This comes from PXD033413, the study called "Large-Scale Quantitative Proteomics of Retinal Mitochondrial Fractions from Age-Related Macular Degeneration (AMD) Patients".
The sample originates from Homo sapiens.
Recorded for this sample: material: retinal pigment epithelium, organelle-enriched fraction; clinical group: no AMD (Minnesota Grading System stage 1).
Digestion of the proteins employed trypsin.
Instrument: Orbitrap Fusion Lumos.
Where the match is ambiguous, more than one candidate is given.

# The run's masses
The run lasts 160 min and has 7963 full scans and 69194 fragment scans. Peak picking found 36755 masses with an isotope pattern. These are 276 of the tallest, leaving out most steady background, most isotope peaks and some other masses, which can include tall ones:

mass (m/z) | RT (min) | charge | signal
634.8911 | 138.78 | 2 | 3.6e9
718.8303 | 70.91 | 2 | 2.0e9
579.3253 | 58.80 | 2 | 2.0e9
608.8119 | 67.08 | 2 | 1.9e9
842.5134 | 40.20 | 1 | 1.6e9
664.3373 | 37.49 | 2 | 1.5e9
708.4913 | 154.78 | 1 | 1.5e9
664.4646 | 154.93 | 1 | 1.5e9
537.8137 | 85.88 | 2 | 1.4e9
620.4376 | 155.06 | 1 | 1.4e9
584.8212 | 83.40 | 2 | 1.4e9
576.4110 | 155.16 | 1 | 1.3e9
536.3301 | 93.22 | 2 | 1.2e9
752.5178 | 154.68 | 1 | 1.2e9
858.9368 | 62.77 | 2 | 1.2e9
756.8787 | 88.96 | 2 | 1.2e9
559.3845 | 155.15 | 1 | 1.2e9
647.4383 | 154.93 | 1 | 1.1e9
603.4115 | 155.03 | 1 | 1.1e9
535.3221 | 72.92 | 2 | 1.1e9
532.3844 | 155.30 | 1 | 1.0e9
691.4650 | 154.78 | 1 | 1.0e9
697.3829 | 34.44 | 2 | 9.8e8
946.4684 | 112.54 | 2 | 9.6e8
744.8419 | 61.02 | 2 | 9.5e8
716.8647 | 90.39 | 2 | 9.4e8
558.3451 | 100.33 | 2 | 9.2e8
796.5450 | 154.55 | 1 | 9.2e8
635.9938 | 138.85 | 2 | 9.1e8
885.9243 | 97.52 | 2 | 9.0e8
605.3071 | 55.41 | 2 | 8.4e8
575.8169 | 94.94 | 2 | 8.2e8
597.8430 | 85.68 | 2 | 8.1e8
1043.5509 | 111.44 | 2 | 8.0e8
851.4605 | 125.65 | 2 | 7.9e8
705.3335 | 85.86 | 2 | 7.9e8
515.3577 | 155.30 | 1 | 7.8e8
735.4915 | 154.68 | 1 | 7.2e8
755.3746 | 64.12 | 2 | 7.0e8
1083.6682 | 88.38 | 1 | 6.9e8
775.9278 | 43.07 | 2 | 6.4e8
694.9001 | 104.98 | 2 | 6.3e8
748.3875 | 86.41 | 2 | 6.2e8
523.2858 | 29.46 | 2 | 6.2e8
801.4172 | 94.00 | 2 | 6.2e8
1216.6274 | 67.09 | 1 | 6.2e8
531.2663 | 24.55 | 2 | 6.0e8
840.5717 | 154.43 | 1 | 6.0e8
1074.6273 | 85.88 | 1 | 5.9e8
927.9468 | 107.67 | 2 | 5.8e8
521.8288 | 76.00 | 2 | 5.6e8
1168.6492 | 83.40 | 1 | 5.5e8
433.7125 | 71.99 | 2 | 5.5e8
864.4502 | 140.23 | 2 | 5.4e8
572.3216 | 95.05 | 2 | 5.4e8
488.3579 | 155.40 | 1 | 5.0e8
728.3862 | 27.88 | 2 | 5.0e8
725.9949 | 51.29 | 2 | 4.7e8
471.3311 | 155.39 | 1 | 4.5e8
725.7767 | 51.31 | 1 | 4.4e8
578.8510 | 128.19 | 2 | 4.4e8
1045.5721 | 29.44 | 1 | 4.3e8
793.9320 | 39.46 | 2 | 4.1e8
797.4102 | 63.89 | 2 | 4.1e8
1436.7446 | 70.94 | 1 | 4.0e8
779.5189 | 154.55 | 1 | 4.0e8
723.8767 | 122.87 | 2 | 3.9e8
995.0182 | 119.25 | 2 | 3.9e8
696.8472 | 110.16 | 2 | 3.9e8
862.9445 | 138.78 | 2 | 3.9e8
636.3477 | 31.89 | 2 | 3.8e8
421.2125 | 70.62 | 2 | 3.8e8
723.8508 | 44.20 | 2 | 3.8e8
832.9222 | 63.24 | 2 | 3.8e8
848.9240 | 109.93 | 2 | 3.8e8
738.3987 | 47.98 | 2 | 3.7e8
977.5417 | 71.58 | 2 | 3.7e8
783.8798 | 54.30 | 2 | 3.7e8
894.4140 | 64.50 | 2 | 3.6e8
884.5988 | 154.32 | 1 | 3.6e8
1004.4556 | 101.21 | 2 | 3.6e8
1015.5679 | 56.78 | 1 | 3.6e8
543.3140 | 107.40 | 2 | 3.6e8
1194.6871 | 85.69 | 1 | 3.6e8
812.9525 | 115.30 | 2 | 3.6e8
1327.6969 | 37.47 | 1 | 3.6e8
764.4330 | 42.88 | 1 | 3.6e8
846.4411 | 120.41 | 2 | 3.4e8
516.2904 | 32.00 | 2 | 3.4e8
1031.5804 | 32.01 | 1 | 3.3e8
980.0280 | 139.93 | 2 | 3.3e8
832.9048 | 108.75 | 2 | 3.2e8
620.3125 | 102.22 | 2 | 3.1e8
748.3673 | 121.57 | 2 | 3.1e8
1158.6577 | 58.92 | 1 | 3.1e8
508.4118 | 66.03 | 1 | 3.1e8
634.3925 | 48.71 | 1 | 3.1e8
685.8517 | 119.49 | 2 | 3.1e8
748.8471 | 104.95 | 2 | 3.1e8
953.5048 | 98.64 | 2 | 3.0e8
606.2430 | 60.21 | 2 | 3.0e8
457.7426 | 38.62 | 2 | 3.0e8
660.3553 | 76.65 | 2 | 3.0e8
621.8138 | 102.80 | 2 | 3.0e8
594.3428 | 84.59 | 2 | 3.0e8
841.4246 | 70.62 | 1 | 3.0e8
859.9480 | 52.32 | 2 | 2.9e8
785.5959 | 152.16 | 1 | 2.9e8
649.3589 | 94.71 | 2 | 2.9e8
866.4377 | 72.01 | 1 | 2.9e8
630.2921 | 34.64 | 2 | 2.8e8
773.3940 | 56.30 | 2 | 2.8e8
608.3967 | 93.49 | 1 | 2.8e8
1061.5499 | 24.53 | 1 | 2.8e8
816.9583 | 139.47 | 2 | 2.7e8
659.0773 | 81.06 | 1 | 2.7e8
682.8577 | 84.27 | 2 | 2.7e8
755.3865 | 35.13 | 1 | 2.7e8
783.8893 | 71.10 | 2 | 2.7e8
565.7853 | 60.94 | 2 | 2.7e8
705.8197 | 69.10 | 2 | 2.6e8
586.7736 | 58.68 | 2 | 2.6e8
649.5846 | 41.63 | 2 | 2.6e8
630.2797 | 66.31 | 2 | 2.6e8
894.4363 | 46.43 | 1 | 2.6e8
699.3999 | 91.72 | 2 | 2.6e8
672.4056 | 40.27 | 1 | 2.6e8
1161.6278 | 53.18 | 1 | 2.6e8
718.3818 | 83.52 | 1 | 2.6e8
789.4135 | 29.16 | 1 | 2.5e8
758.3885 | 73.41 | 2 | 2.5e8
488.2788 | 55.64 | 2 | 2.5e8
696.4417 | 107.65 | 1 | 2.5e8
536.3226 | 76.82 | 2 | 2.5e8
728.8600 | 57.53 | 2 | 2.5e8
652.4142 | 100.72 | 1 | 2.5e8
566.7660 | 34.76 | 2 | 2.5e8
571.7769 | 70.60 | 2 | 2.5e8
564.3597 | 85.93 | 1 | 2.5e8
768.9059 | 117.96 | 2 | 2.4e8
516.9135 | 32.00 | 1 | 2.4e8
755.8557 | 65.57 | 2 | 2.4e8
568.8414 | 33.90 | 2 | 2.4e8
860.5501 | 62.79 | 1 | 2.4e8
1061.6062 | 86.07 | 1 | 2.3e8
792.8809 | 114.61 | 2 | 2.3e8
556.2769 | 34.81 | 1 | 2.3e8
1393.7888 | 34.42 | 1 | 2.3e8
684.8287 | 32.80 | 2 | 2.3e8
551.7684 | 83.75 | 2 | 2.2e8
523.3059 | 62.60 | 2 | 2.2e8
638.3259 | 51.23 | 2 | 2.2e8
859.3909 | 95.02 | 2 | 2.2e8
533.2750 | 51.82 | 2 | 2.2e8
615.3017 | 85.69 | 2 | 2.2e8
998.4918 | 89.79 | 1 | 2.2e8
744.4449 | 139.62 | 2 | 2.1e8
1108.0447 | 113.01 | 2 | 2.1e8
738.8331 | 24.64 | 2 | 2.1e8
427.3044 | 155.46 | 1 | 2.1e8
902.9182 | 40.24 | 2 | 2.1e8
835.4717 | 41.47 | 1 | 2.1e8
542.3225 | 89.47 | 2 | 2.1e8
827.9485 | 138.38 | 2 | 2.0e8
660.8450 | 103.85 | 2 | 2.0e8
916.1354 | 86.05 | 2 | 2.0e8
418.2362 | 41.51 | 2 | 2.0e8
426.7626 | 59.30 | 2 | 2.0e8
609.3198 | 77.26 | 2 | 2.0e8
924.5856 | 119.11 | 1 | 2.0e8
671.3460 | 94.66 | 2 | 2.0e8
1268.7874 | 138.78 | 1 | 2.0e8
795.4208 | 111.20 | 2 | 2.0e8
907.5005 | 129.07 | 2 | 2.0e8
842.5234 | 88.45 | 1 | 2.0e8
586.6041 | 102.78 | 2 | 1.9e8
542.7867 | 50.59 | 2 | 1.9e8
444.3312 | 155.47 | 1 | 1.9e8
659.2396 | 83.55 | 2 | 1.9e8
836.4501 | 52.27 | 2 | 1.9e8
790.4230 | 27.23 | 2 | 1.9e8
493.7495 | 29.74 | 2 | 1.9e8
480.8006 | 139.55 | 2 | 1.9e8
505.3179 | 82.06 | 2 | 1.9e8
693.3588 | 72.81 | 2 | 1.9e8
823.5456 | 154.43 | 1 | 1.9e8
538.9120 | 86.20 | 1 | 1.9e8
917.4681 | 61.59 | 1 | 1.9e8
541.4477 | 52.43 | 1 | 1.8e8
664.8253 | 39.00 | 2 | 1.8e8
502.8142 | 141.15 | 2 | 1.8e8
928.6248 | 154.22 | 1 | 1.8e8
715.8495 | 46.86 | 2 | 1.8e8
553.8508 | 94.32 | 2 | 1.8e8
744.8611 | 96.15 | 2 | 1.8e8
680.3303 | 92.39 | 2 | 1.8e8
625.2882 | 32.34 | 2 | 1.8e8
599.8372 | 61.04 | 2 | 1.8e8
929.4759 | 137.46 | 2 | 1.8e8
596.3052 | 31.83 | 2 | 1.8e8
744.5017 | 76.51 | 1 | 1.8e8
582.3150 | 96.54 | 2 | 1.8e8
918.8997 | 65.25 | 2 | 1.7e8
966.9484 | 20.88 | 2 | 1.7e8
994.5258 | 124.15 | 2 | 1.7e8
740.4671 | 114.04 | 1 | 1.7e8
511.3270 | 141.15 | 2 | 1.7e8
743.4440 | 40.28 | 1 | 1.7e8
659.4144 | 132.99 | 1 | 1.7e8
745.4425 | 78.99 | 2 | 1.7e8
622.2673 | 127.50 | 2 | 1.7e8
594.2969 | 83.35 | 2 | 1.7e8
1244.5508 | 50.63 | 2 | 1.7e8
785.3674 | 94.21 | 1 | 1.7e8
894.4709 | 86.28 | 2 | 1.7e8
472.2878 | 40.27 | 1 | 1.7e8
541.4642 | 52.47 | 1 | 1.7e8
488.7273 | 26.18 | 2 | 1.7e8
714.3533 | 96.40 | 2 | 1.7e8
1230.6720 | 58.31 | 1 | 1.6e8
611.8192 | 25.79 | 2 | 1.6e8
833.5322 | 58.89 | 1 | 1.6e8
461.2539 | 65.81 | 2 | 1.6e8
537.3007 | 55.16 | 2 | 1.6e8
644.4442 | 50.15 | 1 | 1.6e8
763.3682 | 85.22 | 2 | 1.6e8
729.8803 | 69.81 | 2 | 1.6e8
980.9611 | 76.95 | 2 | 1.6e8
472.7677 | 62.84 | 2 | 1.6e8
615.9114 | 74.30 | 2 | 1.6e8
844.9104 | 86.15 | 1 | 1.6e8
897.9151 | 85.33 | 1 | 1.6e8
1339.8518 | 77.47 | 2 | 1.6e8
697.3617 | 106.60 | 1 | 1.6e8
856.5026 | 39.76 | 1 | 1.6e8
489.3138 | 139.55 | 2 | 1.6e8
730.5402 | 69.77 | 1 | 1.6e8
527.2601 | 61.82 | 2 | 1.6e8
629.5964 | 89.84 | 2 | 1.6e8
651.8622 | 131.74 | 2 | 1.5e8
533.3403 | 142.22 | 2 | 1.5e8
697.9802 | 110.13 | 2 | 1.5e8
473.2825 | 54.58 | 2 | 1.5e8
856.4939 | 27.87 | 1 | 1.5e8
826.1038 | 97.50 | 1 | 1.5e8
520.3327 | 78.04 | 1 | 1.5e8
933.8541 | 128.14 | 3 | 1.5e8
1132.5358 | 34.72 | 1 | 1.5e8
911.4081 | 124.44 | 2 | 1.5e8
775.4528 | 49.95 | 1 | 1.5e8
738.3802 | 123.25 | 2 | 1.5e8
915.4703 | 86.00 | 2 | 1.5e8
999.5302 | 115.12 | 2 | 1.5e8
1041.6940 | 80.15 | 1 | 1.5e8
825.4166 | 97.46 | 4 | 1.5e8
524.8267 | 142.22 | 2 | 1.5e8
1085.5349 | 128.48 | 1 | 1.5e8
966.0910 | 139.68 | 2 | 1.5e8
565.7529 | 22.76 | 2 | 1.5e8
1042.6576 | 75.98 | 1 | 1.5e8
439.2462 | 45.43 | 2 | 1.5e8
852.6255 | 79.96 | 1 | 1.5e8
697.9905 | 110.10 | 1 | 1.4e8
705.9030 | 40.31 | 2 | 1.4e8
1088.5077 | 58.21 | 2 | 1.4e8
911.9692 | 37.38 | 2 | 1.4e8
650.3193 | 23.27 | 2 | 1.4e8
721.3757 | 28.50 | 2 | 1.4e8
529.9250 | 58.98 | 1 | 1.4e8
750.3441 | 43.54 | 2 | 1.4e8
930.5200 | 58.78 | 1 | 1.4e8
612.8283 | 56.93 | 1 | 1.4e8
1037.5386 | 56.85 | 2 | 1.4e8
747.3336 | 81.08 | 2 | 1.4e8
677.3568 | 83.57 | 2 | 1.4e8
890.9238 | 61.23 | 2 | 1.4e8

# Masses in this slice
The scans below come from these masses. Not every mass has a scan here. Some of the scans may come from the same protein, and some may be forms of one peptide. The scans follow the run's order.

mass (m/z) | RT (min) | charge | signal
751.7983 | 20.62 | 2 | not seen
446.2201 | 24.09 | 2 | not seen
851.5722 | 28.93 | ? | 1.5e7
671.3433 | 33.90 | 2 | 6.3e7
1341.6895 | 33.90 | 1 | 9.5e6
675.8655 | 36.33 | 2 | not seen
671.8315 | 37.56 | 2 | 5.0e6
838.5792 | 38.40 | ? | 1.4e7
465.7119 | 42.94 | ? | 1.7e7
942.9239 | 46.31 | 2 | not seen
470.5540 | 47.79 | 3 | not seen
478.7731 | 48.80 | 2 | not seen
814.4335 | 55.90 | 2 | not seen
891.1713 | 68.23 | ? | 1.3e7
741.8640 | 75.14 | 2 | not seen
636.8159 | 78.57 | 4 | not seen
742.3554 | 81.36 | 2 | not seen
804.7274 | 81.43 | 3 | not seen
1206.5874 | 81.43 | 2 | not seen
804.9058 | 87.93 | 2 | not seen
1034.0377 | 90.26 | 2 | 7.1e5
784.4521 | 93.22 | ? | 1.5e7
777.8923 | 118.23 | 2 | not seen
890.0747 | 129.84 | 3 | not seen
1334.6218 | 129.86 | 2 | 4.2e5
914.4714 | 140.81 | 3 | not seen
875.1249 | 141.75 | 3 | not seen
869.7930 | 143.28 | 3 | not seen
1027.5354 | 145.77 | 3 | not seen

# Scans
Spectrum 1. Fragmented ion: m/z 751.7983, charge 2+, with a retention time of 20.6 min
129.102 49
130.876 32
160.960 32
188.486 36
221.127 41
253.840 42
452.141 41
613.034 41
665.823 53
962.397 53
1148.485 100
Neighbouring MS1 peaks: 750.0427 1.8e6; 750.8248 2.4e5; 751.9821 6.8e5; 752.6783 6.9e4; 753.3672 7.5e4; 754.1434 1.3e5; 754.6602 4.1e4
Fragment matches:
1148.485 y10
Peptide: C[Carbamidomethyl]GHGENSDDLNER
Reliability: tentative, 60%
Alternative assignments: something else (tentative, 40%)
Protein: Phosphatidylinositol-3,5-bisphosphate 3-phosphatase MTMR3 (MTMR3, Q13615), if the peptide is right

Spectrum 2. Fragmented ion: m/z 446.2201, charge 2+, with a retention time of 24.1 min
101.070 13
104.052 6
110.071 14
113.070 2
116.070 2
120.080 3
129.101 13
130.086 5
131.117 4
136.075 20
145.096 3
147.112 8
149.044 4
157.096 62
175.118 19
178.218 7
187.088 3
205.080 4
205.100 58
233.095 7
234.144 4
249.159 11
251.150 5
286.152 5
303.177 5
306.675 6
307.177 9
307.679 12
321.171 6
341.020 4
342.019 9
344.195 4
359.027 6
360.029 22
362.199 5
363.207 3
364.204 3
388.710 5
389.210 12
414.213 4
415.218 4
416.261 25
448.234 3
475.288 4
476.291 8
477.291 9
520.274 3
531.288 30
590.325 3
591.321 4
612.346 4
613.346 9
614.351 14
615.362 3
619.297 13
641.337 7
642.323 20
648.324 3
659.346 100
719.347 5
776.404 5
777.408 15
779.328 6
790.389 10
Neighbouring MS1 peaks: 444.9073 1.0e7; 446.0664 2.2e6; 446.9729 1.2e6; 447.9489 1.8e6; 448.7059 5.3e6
Fragment matches:
175.118 y1 +R
303.177 y2 +Q
416.261 y3 +L
531.288 y4 +D
659.346 y5 +Q
790.389 y6 +M
233.095 b2 +TM
286.152 y2-NH3
641.337 y5-H2O
642.323 y5-NH3
321.171 y5-H2O++
205.100 a2
101.070 imm(Q)
104.052 imm(M)
Peptide: TMQDLQR
Reliability: firm, 99%
Protein: Retinol-binding protein 3 (RBP3, P10745)

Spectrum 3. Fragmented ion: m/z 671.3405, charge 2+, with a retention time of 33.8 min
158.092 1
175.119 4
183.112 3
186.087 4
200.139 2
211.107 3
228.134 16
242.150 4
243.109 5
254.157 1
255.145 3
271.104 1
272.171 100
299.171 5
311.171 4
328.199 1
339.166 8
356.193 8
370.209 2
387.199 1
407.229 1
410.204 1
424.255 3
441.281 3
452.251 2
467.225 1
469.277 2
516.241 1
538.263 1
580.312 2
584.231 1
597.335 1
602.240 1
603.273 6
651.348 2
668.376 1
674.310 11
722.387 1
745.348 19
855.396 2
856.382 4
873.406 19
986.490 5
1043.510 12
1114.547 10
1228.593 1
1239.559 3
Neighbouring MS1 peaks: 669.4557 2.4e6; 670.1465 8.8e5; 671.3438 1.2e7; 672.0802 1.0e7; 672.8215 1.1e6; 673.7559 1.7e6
Fragment matches:
175.119 y1 +R
272.171 y2 +P
387.199 y3 +D
516.241 y4 +E
603.273 y5 +S
674.310 y6 +A
745.348 y7 +A
873.406 y8 +Q
986.490 y9 +L
1043.510 y10 +G
1114.547 y11 +A
1228.593 y12 +N
228.134 b2 +LN
299.171 b3 +A
356.193 b4 +G
469.277 b5 +L
597.335 b6 +Q
668.376 b7 +A
158.092 y1-NH3
255.145 y2-NH3
855.396 y8-H2O
856.382 y8-NH3
211.107 b2-NH3
339.166 b4-NH3
452.251 b5-NH3
580.312 b6-NH3
651.348 b7-NH3
722.387 b8-NH3
200.139 a2
328.199 a4
441.281 a5
186.087 int(NA)
242.150 int(LQ)
243.109 int(NAG)
370.209 int(AGLQ)
Peptide: LNAGLQAASEDPR
Reliability: firm, 99%
Protein: Retinol-binding protein 3 (RBP3, P10745)

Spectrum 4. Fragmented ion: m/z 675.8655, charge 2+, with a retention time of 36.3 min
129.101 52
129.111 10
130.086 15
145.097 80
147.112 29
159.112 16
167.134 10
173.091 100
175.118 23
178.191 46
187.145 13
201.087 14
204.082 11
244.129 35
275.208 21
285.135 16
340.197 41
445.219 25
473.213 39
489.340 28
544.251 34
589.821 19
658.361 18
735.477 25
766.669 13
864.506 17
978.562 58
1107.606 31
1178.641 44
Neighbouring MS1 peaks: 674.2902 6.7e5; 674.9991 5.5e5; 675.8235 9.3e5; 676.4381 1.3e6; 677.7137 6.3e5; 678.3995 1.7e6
Fragment matches:
147.112 y1 +K
275.208 y2 +K
489.340 y4 +TL
735.477 y6 +FV
864.506 y7 +E
978.562 y8 +N
1107.606 y9 +E
1178.641 y10 +A
589.821 y10++
173.091 b2 +TA
244.129 b3 +A
129.101 y1-H2O
130.086 y1-NH3
145.097 a2
201.087 int(AE)
Peptide: TAAENEFVTLKK
Reliability: firm, 99%
Protein: Keratin, type II cytoskeletal 6B (KRT6B, P04259) (or a close relative), a common contaminant

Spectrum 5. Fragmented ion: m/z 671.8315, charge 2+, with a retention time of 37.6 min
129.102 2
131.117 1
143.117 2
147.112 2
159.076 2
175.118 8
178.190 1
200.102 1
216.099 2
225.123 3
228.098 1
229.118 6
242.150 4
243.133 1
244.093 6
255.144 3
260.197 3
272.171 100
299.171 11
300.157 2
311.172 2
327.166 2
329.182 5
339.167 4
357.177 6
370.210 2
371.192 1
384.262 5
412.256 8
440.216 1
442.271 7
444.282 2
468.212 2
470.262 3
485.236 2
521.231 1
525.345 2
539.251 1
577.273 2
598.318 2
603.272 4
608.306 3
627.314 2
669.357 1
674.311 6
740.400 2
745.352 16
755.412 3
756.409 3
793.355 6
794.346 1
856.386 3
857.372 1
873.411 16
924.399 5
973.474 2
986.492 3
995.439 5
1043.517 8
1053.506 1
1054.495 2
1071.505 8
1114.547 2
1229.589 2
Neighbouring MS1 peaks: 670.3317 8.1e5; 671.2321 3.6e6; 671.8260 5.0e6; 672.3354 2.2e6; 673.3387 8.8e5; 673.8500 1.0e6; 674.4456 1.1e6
Relative to scan 3, the neutral mass is about 0.98 Da heavier. The peaks in common include that scan's y2, y5, y6, y7, y8, y9, y10 and y11. Moved by the same mass: scan 3's b2 to 229.118, b3 to 300.157, b4 to 357.177, b5 to 470.262, b6 to 598.318.
Fragment matches:
175.118 y1 +R
272.171 y2 +P
603.272 y5 +SED
674.311 y6 +A
745.352 y7 +A
873.411 y8 +Q
986.492 y9 +L
1043.517 y10 +G
1114.547 y11 +A
1229.589 y12 +N[Deamidated]
229.118 b2 +LN[Deamidated]
300.157 b3 +A
357.177 b4 +G
470.262 b5 +L
598.318 b6 +Q
669.357 b7 +A
740.400 b8 +A
1071.505 b11 +SED
255.144 y2-NH3
856.386 y8-NH3
485.236 y9-NH3++
339.167 b4-H2O
329.182 a4
159.076 int(AS)
200.102 int(QA)
242.150 int(LQ)
244.093 int(N[Deamidated]AG)
299.171 int(GLQ)
370.210 int(AGLQ)
Peptide: LN[Deamidated]AGLQAASEDPR
Reliability: firm, 99%
Protein: Retinol-binding protein 3 (RBP3, P10745)

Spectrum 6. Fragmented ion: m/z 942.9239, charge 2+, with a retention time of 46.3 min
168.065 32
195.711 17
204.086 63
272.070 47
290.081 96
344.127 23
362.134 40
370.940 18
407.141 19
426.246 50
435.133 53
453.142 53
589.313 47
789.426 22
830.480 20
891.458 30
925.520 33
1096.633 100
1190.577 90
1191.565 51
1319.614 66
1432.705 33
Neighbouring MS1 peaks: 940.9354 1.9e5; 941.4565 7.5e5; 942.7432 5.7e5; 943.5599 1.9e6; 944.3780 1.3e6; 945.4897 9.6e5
Fragment matches:
426.246 y4
589.313 y5 +Y
789.426 y7 +SL
1190.577 y11
1319.614 y12 +E
1432.705 y13 +L
290.081 b2 +EC[Carbamidomethyl]
453.142 b3 +Y
272.070 b2-H2O
435.133 b3-H2O
Peptide: EC[Carbamidomethyl]YLEGDQTSLYHAAK
Reliability: good, 90%
Protein: Vacuolar protein sorting-associated protein 33A (VPS33A, Q96AX1)

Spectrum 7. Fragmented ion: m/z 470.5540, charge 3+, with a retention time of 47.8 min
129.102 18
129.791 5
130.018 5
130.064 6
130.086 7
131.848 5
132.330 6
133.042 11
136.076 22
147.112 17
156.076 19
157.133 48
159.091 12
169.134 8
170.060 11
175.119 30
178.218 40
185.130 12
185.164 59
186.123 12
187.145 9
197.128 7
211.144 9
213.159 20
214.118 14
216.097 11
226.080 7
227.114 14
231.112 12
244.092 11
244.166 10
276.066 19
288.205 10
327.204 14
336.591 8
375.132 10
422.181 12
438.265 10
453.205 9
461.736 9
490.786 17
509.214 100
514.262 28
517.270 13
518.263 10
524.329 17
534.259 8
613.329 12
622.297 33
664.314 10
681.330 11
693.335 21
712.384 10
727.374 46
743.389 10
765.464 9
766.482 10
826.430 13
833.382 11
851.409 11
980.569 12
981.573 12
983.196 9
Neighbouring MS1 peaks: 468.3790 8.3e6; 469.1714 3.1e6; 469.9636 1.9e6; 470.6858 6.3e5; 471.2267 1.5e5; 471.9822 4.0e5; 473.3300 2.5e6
Fragment matches:
175.119 y1 +R
422.181 y3 +C[Carbamidomethyl]S
509.214 y4 +S
622.297 y5 +I
693.335 y6 +A
851.409 y8 +GT
185.130 b2 +AL
157.133 a2
375.132 int(C[Carbamidomethyl]DV)
133.042 imm(C(cam))
Peptide: ALC[Carbamidomethyl]DVGTAISC[Carbamidomethyl]SR
Reliability: firm, 99%
Protein: Vitamin K epoxide reductase complex subunit 1 (VKORC1, Q9BQB6)

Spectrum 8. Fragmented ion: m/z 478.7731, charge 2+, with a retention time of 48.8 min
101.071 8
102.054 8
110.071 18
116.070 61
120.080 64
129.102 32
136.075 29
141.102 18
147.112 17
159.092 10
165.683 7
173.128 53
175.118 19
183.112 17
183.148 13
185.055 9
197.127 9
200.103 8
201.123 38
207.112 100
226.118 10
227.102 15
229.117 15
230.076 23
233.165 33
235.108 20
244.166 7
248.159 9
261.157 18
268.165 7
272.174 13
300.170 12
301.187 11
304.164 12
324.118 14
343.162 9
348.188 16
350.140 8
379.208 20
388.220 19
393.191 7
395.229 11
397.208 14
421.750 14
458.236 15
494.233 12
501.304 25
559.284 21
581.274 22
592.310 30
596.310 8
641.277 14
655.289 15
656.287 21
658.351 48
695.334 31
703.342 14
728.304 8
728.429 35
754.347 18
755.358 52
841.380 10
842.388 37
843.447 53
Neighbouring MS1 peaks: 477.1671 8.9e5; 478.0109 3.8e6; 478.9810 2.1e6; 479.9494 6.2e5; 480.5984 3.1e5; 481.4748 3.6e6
Fragment matches:
147.112 y1 +K
244.166 y2 +P
301.187 y3 +G
388.220 y4 +S
501.304 y5 +L
728.429 y7 +NI
843.447 y8 +D
229.117 b2 +LD
343.162 b3 +N
129.102 y1-H2O
201.123 a2
Peptide: LDNILSGPK
Reliability: firm, 99%
Protein: DENN domain-containing protein 4C (DENND4C, Q5VZ89)

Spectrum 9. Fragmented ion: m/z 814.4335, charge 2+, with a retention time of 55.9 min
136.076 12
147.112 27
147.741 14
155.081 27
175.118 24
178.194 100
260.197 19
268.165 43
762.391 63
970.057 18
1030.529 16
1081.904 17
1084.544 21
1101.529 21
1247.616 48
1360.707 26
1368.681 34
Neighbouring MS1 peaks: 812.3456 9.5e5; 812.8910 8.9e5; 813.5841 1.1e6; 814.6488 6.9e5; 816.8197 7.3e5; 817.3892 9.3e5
Fragment matches:
147.112 y1 +K
260.197 y2 +L
1084.544 y9
1247.616 y10 +Y
1360.707 y11 +L
155.081 b2 +GP
268.165 b3 +L
1368.681 b12
136.076 imm(Y)
Peptide: GPLLYC[Carbamidomethyl]ARPPQDLK
Reliability: good, 90%
Protein: Leucine-rich repeat-containing protein 47 (LRRC47, Q8N1G4)

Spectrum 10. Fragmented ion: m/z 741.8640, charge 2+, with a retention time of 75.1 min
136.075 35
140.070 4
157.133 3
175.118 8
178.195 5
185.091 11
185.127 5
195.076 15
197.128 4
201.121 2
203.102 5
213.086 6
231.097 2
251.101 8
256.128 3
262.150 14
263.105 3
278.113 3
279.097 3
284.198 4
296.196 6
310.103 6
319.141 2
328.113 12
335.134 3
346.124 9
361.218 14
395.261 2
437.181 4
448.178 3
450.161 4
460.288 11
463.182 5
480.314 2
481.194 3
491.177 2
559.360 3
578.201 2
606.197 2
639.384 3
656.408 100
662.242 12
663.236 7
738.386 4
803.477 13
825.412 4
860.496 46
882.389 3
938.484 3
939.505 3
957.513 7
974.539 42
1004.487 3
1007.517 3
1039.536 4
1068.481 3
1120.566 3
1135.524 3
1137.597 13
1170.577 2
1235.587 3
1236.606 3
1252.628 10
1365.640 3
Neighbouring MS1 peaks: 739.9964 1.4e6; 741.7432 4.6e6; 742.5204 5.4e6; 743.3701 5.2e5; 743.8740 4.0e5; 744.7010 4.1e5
Fragment matches:
175.118 y1 +R
262.150 y2 +S
361.218 y3 +V
460.288 y4 +V
559.360 y5 +V
656.408 y6 +P
803.477 y7 +F
860.496 y8 +G
974.539 y9 +N
1137.597 y10 +Y
1252.628 y11 +D
231.097 b2 +ET
346.124 b3 +D
639.384 y6-NH3
957.513 y9-NH3
1120.566 y10-NH3
213.086 b2-H2O
328.113 b3-H2O
491.177 b4-H2O
606.197 b5-NH3
662.242 b6-H2O
203.102 a2
197.128 int(PV)
251.101 int(DY-CO)
278.113 int(YN)
279.097 int(DY)
296.196 int(PVV)
319.141 int(NGF)
335.134 int(YNG)
395.261 int(PVVV)
450.161 int(DYNG)
136.075 imm(Y)
Peptide: ETDYNGFPVVVSR
Reliability: firm, 99%
Protein: H(+)/Cl(-) exchange transporter 4 (CLCN4, P51793)

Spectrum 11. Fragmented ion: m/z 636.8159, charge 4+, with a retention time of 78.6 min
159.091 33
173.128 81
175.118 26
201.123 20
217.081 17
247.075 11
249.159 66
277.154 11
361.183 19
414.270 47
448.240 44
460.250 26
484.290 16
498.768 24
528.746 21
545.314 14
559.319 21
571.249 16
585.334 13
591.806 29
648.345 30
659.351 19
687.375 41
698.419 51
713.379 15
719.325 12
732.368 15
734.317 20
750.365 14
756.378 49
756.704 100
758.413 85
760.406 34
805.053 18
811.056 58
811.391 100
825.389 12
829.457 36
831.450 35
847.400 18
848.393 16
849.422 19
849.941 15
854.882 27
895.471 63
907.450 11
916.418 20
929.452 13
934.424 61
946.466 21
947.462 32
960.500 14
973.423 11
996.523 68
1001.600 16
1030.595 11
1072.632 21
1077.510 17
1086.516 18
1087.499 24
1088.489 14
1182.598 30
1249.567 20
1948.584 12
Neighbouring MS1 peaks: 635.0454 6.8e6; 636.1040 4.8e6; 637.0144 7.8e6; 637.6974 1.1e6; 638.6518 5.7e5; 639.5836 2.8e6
Fragment matches:
175.118 y1 +R
361.183 y3 +GE
460.250 y4 +V
559.319 y5 +V
687.375 y6 +Q
758.413 y7 +A
895.471 y8 +H
448.240 y8++
996.523 y9 +T
498.768 y9++
1182.598 y10 +W
591.806 y10++
648.345 y11++ +L
756.378 y13++ +SE
849.422 y15++ +SV
756.704 y20+++
811.056 y21+++ +Y
277.154 b2 +IY
732.368 b6
847.400 b7 +D
934.424 b8 +S
1249.567 b11 +VSE
825.389 b14++ +LWT
929.452 b16++ +HA
916.418 b8-H2O
249.159 a2
217.081 int(SE)
159.091 imm(W)
811.391 y21+++ 13C
Peptide: IYSRPDDSVSELWTHAQVVGER
Reliability: firm, 99%
Protein: Retinol-binding protein 3 (RBP3, P10745)
Probable second peptide in the scan: KGQAVTLMMDATNMPAVK (3+, m/z 635.99): y4 414.270, b5 484.290, y5 545.314, b6 585.334, y6 659.351, b7 698.419, y7 760.406, b8 829.457, y9 946.466, b9 960.500, y10 1077.510

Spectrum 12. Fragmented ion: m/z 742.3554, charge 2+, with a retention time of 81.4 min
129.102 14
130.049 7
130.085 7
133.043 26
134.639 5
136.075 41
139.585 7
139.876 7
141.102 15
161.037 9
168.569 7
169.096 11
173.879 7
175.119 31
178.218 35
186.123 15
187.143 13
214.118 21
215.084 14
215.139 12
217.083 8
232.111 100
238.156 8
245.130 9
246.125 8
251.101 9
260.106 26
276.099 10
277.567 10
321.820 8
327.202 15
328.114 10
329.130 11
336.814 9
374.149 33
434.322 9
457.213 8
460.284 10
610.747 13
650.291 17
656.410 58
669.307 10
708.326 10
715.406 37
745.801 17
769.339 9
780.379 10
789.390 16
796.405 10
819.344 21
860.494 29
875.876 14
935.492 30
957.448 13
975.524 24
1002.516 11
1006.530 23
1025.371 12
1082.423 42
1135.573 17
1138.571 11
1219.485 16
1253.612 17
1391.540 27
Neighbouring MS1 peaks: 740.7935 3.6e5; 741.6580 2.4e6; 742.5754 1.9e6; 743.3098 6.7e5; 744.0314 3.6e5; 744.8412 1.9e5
Against scan 10, this peptide measures about 0.98 Da heavier. The peaks in common include that scan's y1, y4, y6 and y8. Moved by the same mass: that scan's y9 to 975.524, y10 to 1138.571, y11 to 1253.612.
Fragment matches:
175.119 y1 +R
460.284 y4 +VVS
656.410 y6 +PV
860.494 y8 +GF
975.524 y9 +N[Deamidated]
1138.571 y10 +Y
1253.612 y11 +D
328.114 b3-H2O
136.075 imm(Y)
Peptide: ETDYN[Deamidated]GFPVVVSR
Reliability: firm, 99%
Protein: H(+)/Cl(-) exchange transporter 4 (CLCN4, P51793)

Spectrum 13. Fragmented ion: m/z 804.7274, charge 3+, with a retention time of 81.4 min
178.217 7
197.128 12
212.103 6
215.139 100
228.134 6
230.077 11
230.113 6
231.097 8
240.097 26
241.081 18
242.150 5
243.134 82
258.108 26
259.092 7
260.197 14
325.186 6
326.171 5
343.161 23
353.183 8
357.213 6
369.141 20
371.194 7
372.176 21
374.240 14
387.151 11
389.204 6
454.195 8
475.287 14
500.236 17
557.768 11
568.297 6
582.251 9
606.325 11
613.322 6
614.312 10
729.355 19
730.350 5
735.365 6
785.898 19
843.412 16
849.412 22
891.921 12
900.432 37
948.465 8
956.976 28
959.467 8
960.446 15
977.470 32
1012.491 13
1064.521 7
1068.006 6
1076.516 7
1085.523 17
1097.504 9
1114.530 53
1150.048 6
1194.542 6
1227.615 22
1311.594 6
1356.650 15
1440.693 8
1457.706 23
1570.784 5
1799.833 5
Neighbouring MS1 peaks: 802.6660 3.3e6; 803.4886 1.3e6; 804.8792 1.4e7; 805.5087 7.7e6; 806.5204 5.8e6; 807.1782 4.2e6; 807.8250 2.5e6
Fragment matches:
260.197 y2 +LK
374.240 y3 +N
475.287 y4 +T
606.325 y5 +M
735.365 y6 +E
849.412 y7 +N
977.470 y8 +Q
1114.530 y9 +H
557.768 y9++
1227.615 y10 +L
614.312 y10++
1356.650 y11 +E
1457.706 y12 +T
729.355 y12++
1570.784 y13 +L
785.898 y13++
843.412 y14++ +D
900.432 y15++ +N
956.976 y16++ +L
1085.523 y18++ +EQ
1150.048 y19++ +E
243.134 b2 +LE
372.176 b3 +E
500.236 b4 +Q
613.322 b5 +L
357.213 y3-NH3
959.467 y8-H2O
960.446 y8-NH3
1097.504 y9-NH3
891.921 y15-NH3++
948.465 y16-NH3++
1012.491 y17-NH3++
1076.516 y18-H2O++
215.139 a2
228.134 int(LN)
230.077 int(ND)
230.113 int(EQ-CO)
231.097 int(TE)
240.097 int(EQ-H2O)
241.081 int(EE-H2O)
242.150 int(QL)
258.108 int(EQ)
259.092 int(EE)
343.161 int(LND)
353.183 int(EQL-H2O)
369.141 int(EEQ-H2O)
371.194 int(EQL)
387.151 int(EEQ)
Peptide: LEEQLNDLTELHQNEMTNLK
Reliability: firm, 99%
Protein: Transmembrane and coiled-coil domains protein 2 (TMCC2, O75069)

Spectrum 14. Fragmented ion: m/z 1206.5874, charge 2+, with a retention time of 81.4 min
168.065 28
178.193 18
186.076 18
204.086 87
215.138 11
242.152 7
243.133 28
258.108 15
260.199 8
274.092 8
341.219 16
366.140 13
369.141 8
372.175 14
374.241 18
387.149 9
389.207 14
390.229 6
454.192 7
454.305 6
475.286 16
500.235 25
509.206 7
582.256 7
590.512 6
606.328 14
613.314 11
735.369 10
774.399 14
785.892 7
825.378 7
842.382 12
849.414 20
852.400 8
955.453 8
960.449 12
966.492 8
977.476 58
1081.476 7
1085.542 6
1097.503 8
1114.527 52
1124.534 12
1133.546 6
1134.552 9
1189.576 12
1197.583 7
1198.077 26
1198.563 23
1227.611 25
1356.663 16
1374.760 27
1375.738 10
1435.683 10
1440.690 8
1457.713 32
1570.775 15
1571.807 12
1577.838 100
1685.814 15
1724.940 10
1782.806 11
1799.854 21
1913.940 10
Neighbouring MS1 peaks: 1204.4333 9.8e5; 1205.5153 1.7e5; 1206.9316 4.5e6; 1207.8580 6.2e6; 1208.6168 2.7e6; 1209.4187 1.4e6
The same neutral mass as scan 13, in a different charge state and at about the same time. Recurring here: scan 13's y8, y9, y10, y11, y12, y13, y13++ and y18++.
Fragment matches:
260.199 y2 +LK
374.241 y3 +N
475.286 y4 +T
606.328 y5 +M
735.369 y6 +E
849.414 y7 +N
977.476 y8 +Q
1114.527 y9 +H
1227.611 y10 +L
1356.663 y11 +E
1457.713 y12 +T
1570.775 y13 +L
785.892 y13++
1685.814 y14 +D
1799.854 y15 +N
1085.542 y18++ +EQL
243.133 b2 +LE
372.175 b3 +E
500.235 b4 +Q
613.314 b5 +L
842.382 b7 +ND
1435.683 b12
1133.546 b19++
960.449 y8-NH3
1097.503 y9-NH3
1440.690 y12-NH3
1782.806 y15-NH3
825.378 b7-NH3
1124.534 b19-H2O++
215.138 a2
1197.583 parent-H2O++
1198.077 parent-NH3++
258.108 int(EQ)
369.141 int(EEQ-H2O)
387.149 int(EEQ)
509.206 int(HQNE)
Peptide: LEEQLNDLTELHQNEMTNLK
Reliability: firm, 99%
Protein: Transmembrane and coiled-coil domains protein 2 (TMCC2, O75069)

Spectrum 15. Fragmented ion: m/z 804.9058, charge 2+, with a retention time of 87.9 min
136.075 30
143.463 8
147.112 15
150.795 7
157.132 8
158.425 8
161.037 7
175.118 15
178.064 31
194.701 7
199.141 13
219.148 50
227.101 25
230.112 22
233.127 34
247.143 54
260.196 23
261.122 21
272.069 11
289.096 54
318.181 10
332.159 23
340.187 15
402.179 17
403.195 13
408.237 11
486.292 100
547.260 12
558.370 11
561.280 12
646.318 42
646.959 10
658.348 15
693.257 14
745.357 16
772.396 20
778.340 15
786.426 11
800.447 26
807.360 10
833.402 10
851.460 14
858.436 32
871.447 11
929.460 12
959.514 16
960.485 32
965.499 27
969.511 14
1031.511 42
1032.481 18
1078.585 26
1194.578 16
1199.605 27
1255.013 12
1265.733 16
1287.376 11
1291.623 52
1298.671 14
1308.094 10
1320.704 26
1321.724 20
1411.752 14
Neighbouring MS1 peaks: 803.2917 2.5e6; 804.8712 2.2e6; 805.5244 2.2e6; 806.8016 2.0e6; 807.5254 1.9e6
Fragment matches:
147.112 y1 +K
260.196 y2 +I
486.292 y4 +PE
800.447 y8
960.485 y9 +C[Carbamidomethyl]
1031.511 y10 +A
1194.578 y11 +Y
1291.623 y12 +P
646.318 y12++
247.143 b2 +VF
318.181 b3 +A
219.148 a2
289.096 int(AC[Carbamidomethyl]G)
332.159 int(APY)
340.187 int(IPE)
403.195 int(APYA)
136.075 imm(Y)
Peptide: VFAPYAC[Carbamidomethyl]GSGIPEIK
Reliability: firm, 99%
Protein: H(+)/Cl(-) exchange transporter 4 (CLCN4, P51793) (or a close relative)
Probable second peptide in the scan: VVLVNNILQNAQER (2+, m/z 805.45): y1 175.118, b2 199.141, y6 745.357, y7 858.436, y10 1199.605, y11 1298.671, y12 1411.752

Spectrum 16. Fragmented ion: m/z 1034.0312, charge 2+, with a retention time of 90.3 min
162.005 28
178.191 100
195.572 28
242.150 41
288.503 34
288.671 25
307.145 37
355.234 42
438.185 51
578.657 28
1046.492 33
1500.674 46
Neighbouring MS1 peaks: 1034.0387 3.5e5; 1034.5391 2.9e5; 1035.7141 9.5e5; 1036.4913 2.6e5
Fragment matches:
307.145 y2 +C[Carbamidomethyl]K
438.185 y3 +M
1500.674 y13
242.150 b2 +QL
355.234 b3 +I
Peptide: QLILVGDHC[Carbamidomethyl]QLGPVVMC[Carbamidomethyl]K
Reliability: good, 90%
Protein: Regulator of nonsense transcripts 1 (UPF1, Q92900)

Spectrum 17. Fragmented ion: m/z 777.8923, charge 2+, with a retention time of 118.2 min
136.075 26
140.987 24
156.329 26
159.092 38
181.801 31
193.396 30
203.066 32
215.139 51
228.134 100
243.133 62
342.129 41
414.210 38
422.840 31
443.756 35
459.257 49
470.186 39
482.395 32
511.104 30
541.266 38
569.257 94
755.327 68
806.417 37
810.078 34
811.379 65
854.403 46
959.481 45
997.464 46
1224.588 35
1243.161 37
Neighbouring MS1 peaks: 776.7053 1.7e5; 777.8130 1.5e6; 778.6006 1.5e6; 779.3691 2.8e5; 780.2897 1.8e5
Fragment matches:
459.257 y5
243.133 b2 +LE
811.379 b7
997.464 b8 +W
1224.588 b10 +VQ
215.139 a2
342.129 int(PED)
414.210 int(QVW)
470.186 int(PEDQ)
569.257 int(PEDQV)
159.092 imm(W)
Peptide: LEPEDQVWVQVGVG
Reliability: good, 90%
Protein: Complement C1q tumor necrosis factor-related protein 5 (C1QTNF5, Q9BXJ0)

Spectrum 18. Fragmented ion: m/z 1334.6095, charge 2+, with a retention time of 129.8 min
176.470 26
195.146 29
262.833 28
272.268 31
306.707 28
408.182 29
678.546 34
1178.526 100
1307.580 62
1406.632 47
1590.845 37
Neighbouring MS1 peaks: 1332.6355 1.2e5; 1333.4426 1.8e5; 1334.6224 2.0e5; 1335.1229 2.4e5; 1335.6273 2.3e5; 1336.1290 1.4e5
Fragment matches:
1178.526 y10
1307.580 y11 +E
1406.632 y12 +V
Peptide: LEETLDFGEVEVEPSEVEDFEAR
Reliability: tentative, 60%
Alternative assignments: something else (tentative, 40%)
Protein: E3 ubiquitin-protein ligase AMFR (AMFR, Q9UKV5), if the peptide is right

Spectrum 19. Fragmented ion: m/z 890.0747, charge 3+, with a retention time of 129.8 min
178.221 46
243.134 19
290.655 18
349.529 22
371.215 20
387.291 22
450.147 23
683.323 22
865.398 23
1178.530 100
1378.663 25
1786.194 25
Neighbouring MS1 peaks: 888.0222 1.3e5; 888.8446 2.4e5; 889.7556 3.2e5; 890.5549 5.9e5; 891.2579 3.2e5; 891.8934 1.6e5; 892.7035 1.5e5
Fragment matches:
865.398 y7
1178.530 y10 +PSE
243.134 b2 +LE
683.323 b6-H2O
Peptide: LEETLDFGEVEVEPSEVEDFEAR
Reliability: tentative, 60%
Alternative assignments: something else (tentative, 40%)
Protein: E3 ubiquitin-protein ligase AMFR (AMFR, Q9UKV5), if the peptide is right

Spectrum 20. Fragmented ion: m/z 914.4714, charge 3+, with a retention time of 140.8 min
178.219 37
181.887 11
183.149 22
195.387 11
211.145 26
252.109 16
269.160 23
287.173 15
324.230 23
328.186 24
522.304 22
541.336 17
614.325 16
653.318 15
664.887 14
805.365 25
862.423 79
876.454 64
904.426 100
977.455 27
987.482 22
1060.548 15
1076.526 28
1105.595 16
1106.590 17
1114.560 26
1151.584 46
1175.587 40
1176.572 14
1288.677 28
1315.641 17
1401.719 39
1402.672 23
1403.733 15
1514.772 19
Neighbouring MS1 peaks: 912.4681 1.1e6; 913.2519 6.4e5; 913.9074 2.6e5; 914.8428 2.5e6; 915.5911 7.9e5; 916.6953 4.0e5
Fragment matches:
269.160 y2 +HL
522.304 y5 +GPV
876.454 y9
1151.584 y11 +FQ
1514.772 y14 +LSY
252.109 b2 +HN
805.365 b9
904.426 b10 +V
1114.560 b12 +PL
614.325 b13++ +L
987.482 y10-NH3
324.230 int(PLL)
Peptide: HNPGGPSSAVPLLLSYFQGPEAGPVHL
Reliability: good, 90%
Protein: Retinol-binding protein 3 (RBP3, P10745)

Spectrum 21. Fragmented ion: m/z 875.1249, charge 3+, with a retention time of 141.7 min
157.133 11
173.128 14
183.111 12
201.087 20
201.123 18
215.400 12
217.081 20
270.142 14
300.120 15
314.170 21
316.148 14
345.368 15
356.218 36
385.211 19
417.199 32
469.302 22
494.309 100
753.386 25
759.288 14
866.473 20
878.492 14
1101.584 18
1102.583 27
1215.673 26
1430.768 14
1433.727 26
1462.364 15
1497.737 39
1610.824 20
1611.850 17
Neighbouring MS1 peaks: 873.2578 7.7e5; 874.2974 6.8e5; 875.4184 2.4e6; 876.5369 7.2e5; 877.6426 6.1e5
Fragment matches:
494.309 y4
753.386 y7 +SGD
866.473 y8 +L
1497.737 y14
1610.824 y15 +L
201.123 b2 +VT
417.199 b4 +SE
183.111 b2-H2O
270.142 b3-H2O
173.128 a2
201.087 int(AE)
217.081 int(SE)
314.170 int(LAE)
316.148 int(SEV)
356.218 int(EIL)
385.211 int(ALAE)
Peptide: VTSEVALAEILGADLQM[Oxidation]LSGDPHLK
Reliability: good, 90%
Protein: Retinol-binding protein 3 (RBP3, P10745)

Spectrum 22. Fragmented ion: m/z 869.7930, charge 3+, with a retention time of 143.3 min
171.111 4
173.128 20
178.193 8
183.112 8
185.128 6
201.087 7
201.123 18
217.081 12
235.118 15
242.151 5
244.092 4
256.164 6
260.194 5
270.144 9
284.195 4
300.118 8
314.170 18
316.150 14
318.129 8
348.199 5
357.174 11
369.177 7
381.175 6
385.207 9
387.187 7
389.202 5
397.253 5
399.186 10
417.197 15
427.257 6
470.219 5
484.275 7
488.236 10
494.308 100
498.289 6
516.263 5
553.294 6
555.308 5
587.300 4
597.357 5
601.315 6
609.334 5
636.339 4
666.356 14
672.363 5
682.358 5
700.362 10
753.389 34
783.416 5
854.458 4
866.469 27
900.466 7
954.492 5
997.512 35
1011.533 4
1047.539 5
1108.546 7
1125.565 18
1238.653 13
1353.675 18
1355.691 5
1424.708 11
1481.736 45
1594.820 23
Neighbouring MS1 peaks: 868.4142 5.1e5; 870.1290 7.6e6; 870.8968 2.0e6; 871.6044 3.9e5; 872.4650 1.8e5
Against scan 21, the neutral mass is about 16.00 Da lighter. Shared peaks include that scan's b2, b4, y4, y7 and y8. Shifted by that mass: scan 21's y14 to 1481.736, y15 to 1594.820.
Fragment matches:
260.194 y2 +LK
397.253 y3 +H
494.308 y4 +P
609.334 y5 +D
666.356 y6 +G
753.389 y7 +S
866.469 y8 +L
997.512 y9 +M
1125.565 y10 +Q
1238.653 y11 +L
1353.675 y12 +D
1424.708 y13 +A
1481.736 y14 +G
1594.820 y15 +L
854.458 y16++ +I
954.492 y18++ +AE
201.123 b2 +VT
417.197 b4 +SE
516.263 b5 +V
587.300 b6 +A
900.466 b9 +LAE
1108.546 y10-NH3
183.112 b2-H2O
270.144 b3-H2O
399.186 b4-H2O
173.128 a2
389.202 a4
171.111 int(VA)
185.128 int(AL)
201.087 int(AE)
217.081 int(SE)
235.118 int(PH)
242.151 int(LQ)
244.092 int(GAD)
256.164 int(ALA)
284.195 int(VAL)
300.118 int(TSE-H2O)
314.170 int(LAE)
316.150 int(SEV)
318.129 int(TSE)
348.199 int(PHL)
357.174 int(DLQ)
385.207 int(ALAE)
387.187 int(SEVA)
427.257 int(LAEI)
Peptide: VTSEVALAEILGADLQMLSGDPHLK
Reliability: firm, 99%
Protein: Retinol-binding protein 3 (RBP3, P10745)

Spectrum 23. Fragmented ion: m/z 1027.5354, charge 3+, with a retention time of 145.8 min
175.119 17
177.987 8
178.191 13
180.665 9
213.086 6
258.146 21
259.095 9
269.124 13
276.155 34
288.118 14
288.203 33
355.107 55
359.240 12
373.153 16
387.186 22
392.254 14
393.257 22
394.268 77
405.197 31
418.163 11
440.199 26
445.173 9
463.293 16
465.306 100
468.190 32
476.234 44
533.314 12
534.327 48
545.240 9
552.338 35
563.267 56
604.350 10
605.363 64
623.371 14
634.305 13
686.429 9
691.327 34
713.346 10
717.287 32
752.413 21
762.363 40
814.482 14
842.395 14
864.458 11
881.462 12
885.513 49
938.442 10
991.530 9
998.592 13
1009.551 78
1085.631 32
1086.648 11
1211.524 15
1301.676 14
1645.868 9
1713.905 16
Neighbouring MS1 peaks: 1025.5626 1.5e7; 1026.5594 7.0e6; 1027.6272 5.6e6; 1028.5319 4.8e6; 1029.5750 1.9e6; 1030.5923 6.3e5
Fragment matches:
175.119 y1 +R
288.203 y2 +L
359.240 y3 +A
686.429 y6 +DIV
814.482 y7 +Q
885.513 y8 +A
998.592 y9 +I
1085.631 y10 +S
1713.905 y16
373.153 b3 +AWD
842.395 b8
Peptide: AWDLAGVEPDITVPMSEALSIAQDIVALR
Reliability: good, 90%
Protein: Retinol-binding protein 3 (RBP3, P10745)

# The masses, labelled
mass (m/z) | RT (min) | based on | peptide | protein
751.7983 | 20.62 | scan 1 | C[Carbamidomethyl]GHGENSDDLNER (uncertain) | MTMR3, if the peptide is right
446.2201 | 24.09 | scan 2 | TMQDLQR | RBP3
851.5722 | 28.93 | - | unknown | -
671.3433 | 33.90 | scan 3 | LNAGLQAASEDPR | RBP3
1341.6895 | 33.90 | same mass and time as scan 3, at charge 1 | LNAGLQAASEDPR | RBP3
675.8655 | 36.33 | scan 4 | TAAENEFVTLKK | KRT6B (or a close relative), a contaminant
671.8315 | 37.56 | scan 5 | LN[Deamidated]AGLQAASEDPR | RBP3
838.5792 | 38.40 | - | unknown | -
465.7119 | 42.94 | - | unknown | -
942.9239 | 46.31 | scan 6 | EC[Carbamidomethyl]YLEGDQTSLYHAAK | VPS33A
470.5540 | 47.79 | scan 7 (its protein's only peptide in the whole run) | ALC[Carbamidomethyl]DVGTAISC[Carbamidomethyl]SR | VKORC1 (rests on one peptide)
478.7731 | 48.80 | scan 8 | LDNILSGPK | DENND4C
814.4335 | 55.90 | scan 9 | GPLLYC[Carbamidomethyl]ARPPQDLK | LRRC47
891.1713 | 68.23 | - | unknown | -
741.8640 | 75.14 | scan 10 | ETDYNGFPVVVSR | CLCN4
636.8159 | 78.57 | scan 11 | IYSRPDDSVSELWTHAQVVGER | RBP3
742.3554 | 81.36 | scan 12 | ETDYN[Deamidated]GFPVVVSR | CLCN4
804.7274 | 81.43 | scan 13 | LEEQLNDLTELHQNEMTNLK | TMCC2
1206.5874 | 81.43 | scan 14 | LEEQLNDLTELHQNEMTNLK | TMCC2
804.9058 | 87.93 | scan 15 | VFAPYAC[Carbamidomethyl]GSGIPEIK | CLCN4 (or a close relative)
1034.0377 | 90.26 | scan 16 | QLILVGDHC[Carbamidomethyl]QLGPVVMC[Carbamidomethyl]K | UPF1
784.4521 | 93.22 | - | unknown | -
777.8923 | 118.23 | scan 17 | LEPEDQVWVQVGVG | C1QTNF5
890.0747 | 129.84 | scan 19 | LEETLDFGEVEVEPSEVEDFEAR (uncertain) | AMFR, if the peptide is right
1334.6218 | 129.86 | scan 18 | LEETLDFGEVEVEPSEVEDFEAR (uncertain) | AMFR, if the peptide is right
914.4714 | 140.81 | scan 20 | HNPGGPSSAVPLLLSYFQGPEAGPVHL | RBP3
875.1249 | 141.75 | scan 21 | VTSEVALAEILGADLQM[Oxidation]LSGDPHLK | RBP3
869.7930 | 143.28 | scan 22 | VTSEVALAEILGADLQMLSGDPHLK | RBP3
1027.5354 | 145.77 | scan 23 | AWDLAGVEPDITVPMSEALSIAQDIVALR | RBP3

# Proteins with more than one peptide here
- Scans 2, 3, 5, 11, 20, 21, 22 and 23: 6 peptides of Retinol-binding protein 3 (RBP3, P10745). These scans cover residues 372-384, 480-506, 858-864, 906-934, 975-999 and 1111-1132 of its 1247 residues.
- Scans 10, 12 and 15: 2 peptides of H(+)/Cl(-) exchange transporter 4 (CLCN4, P51793). These scans cover residues 173-187 and 628-640 of its 760 residues. 1 of the peptides could also come from a close relative.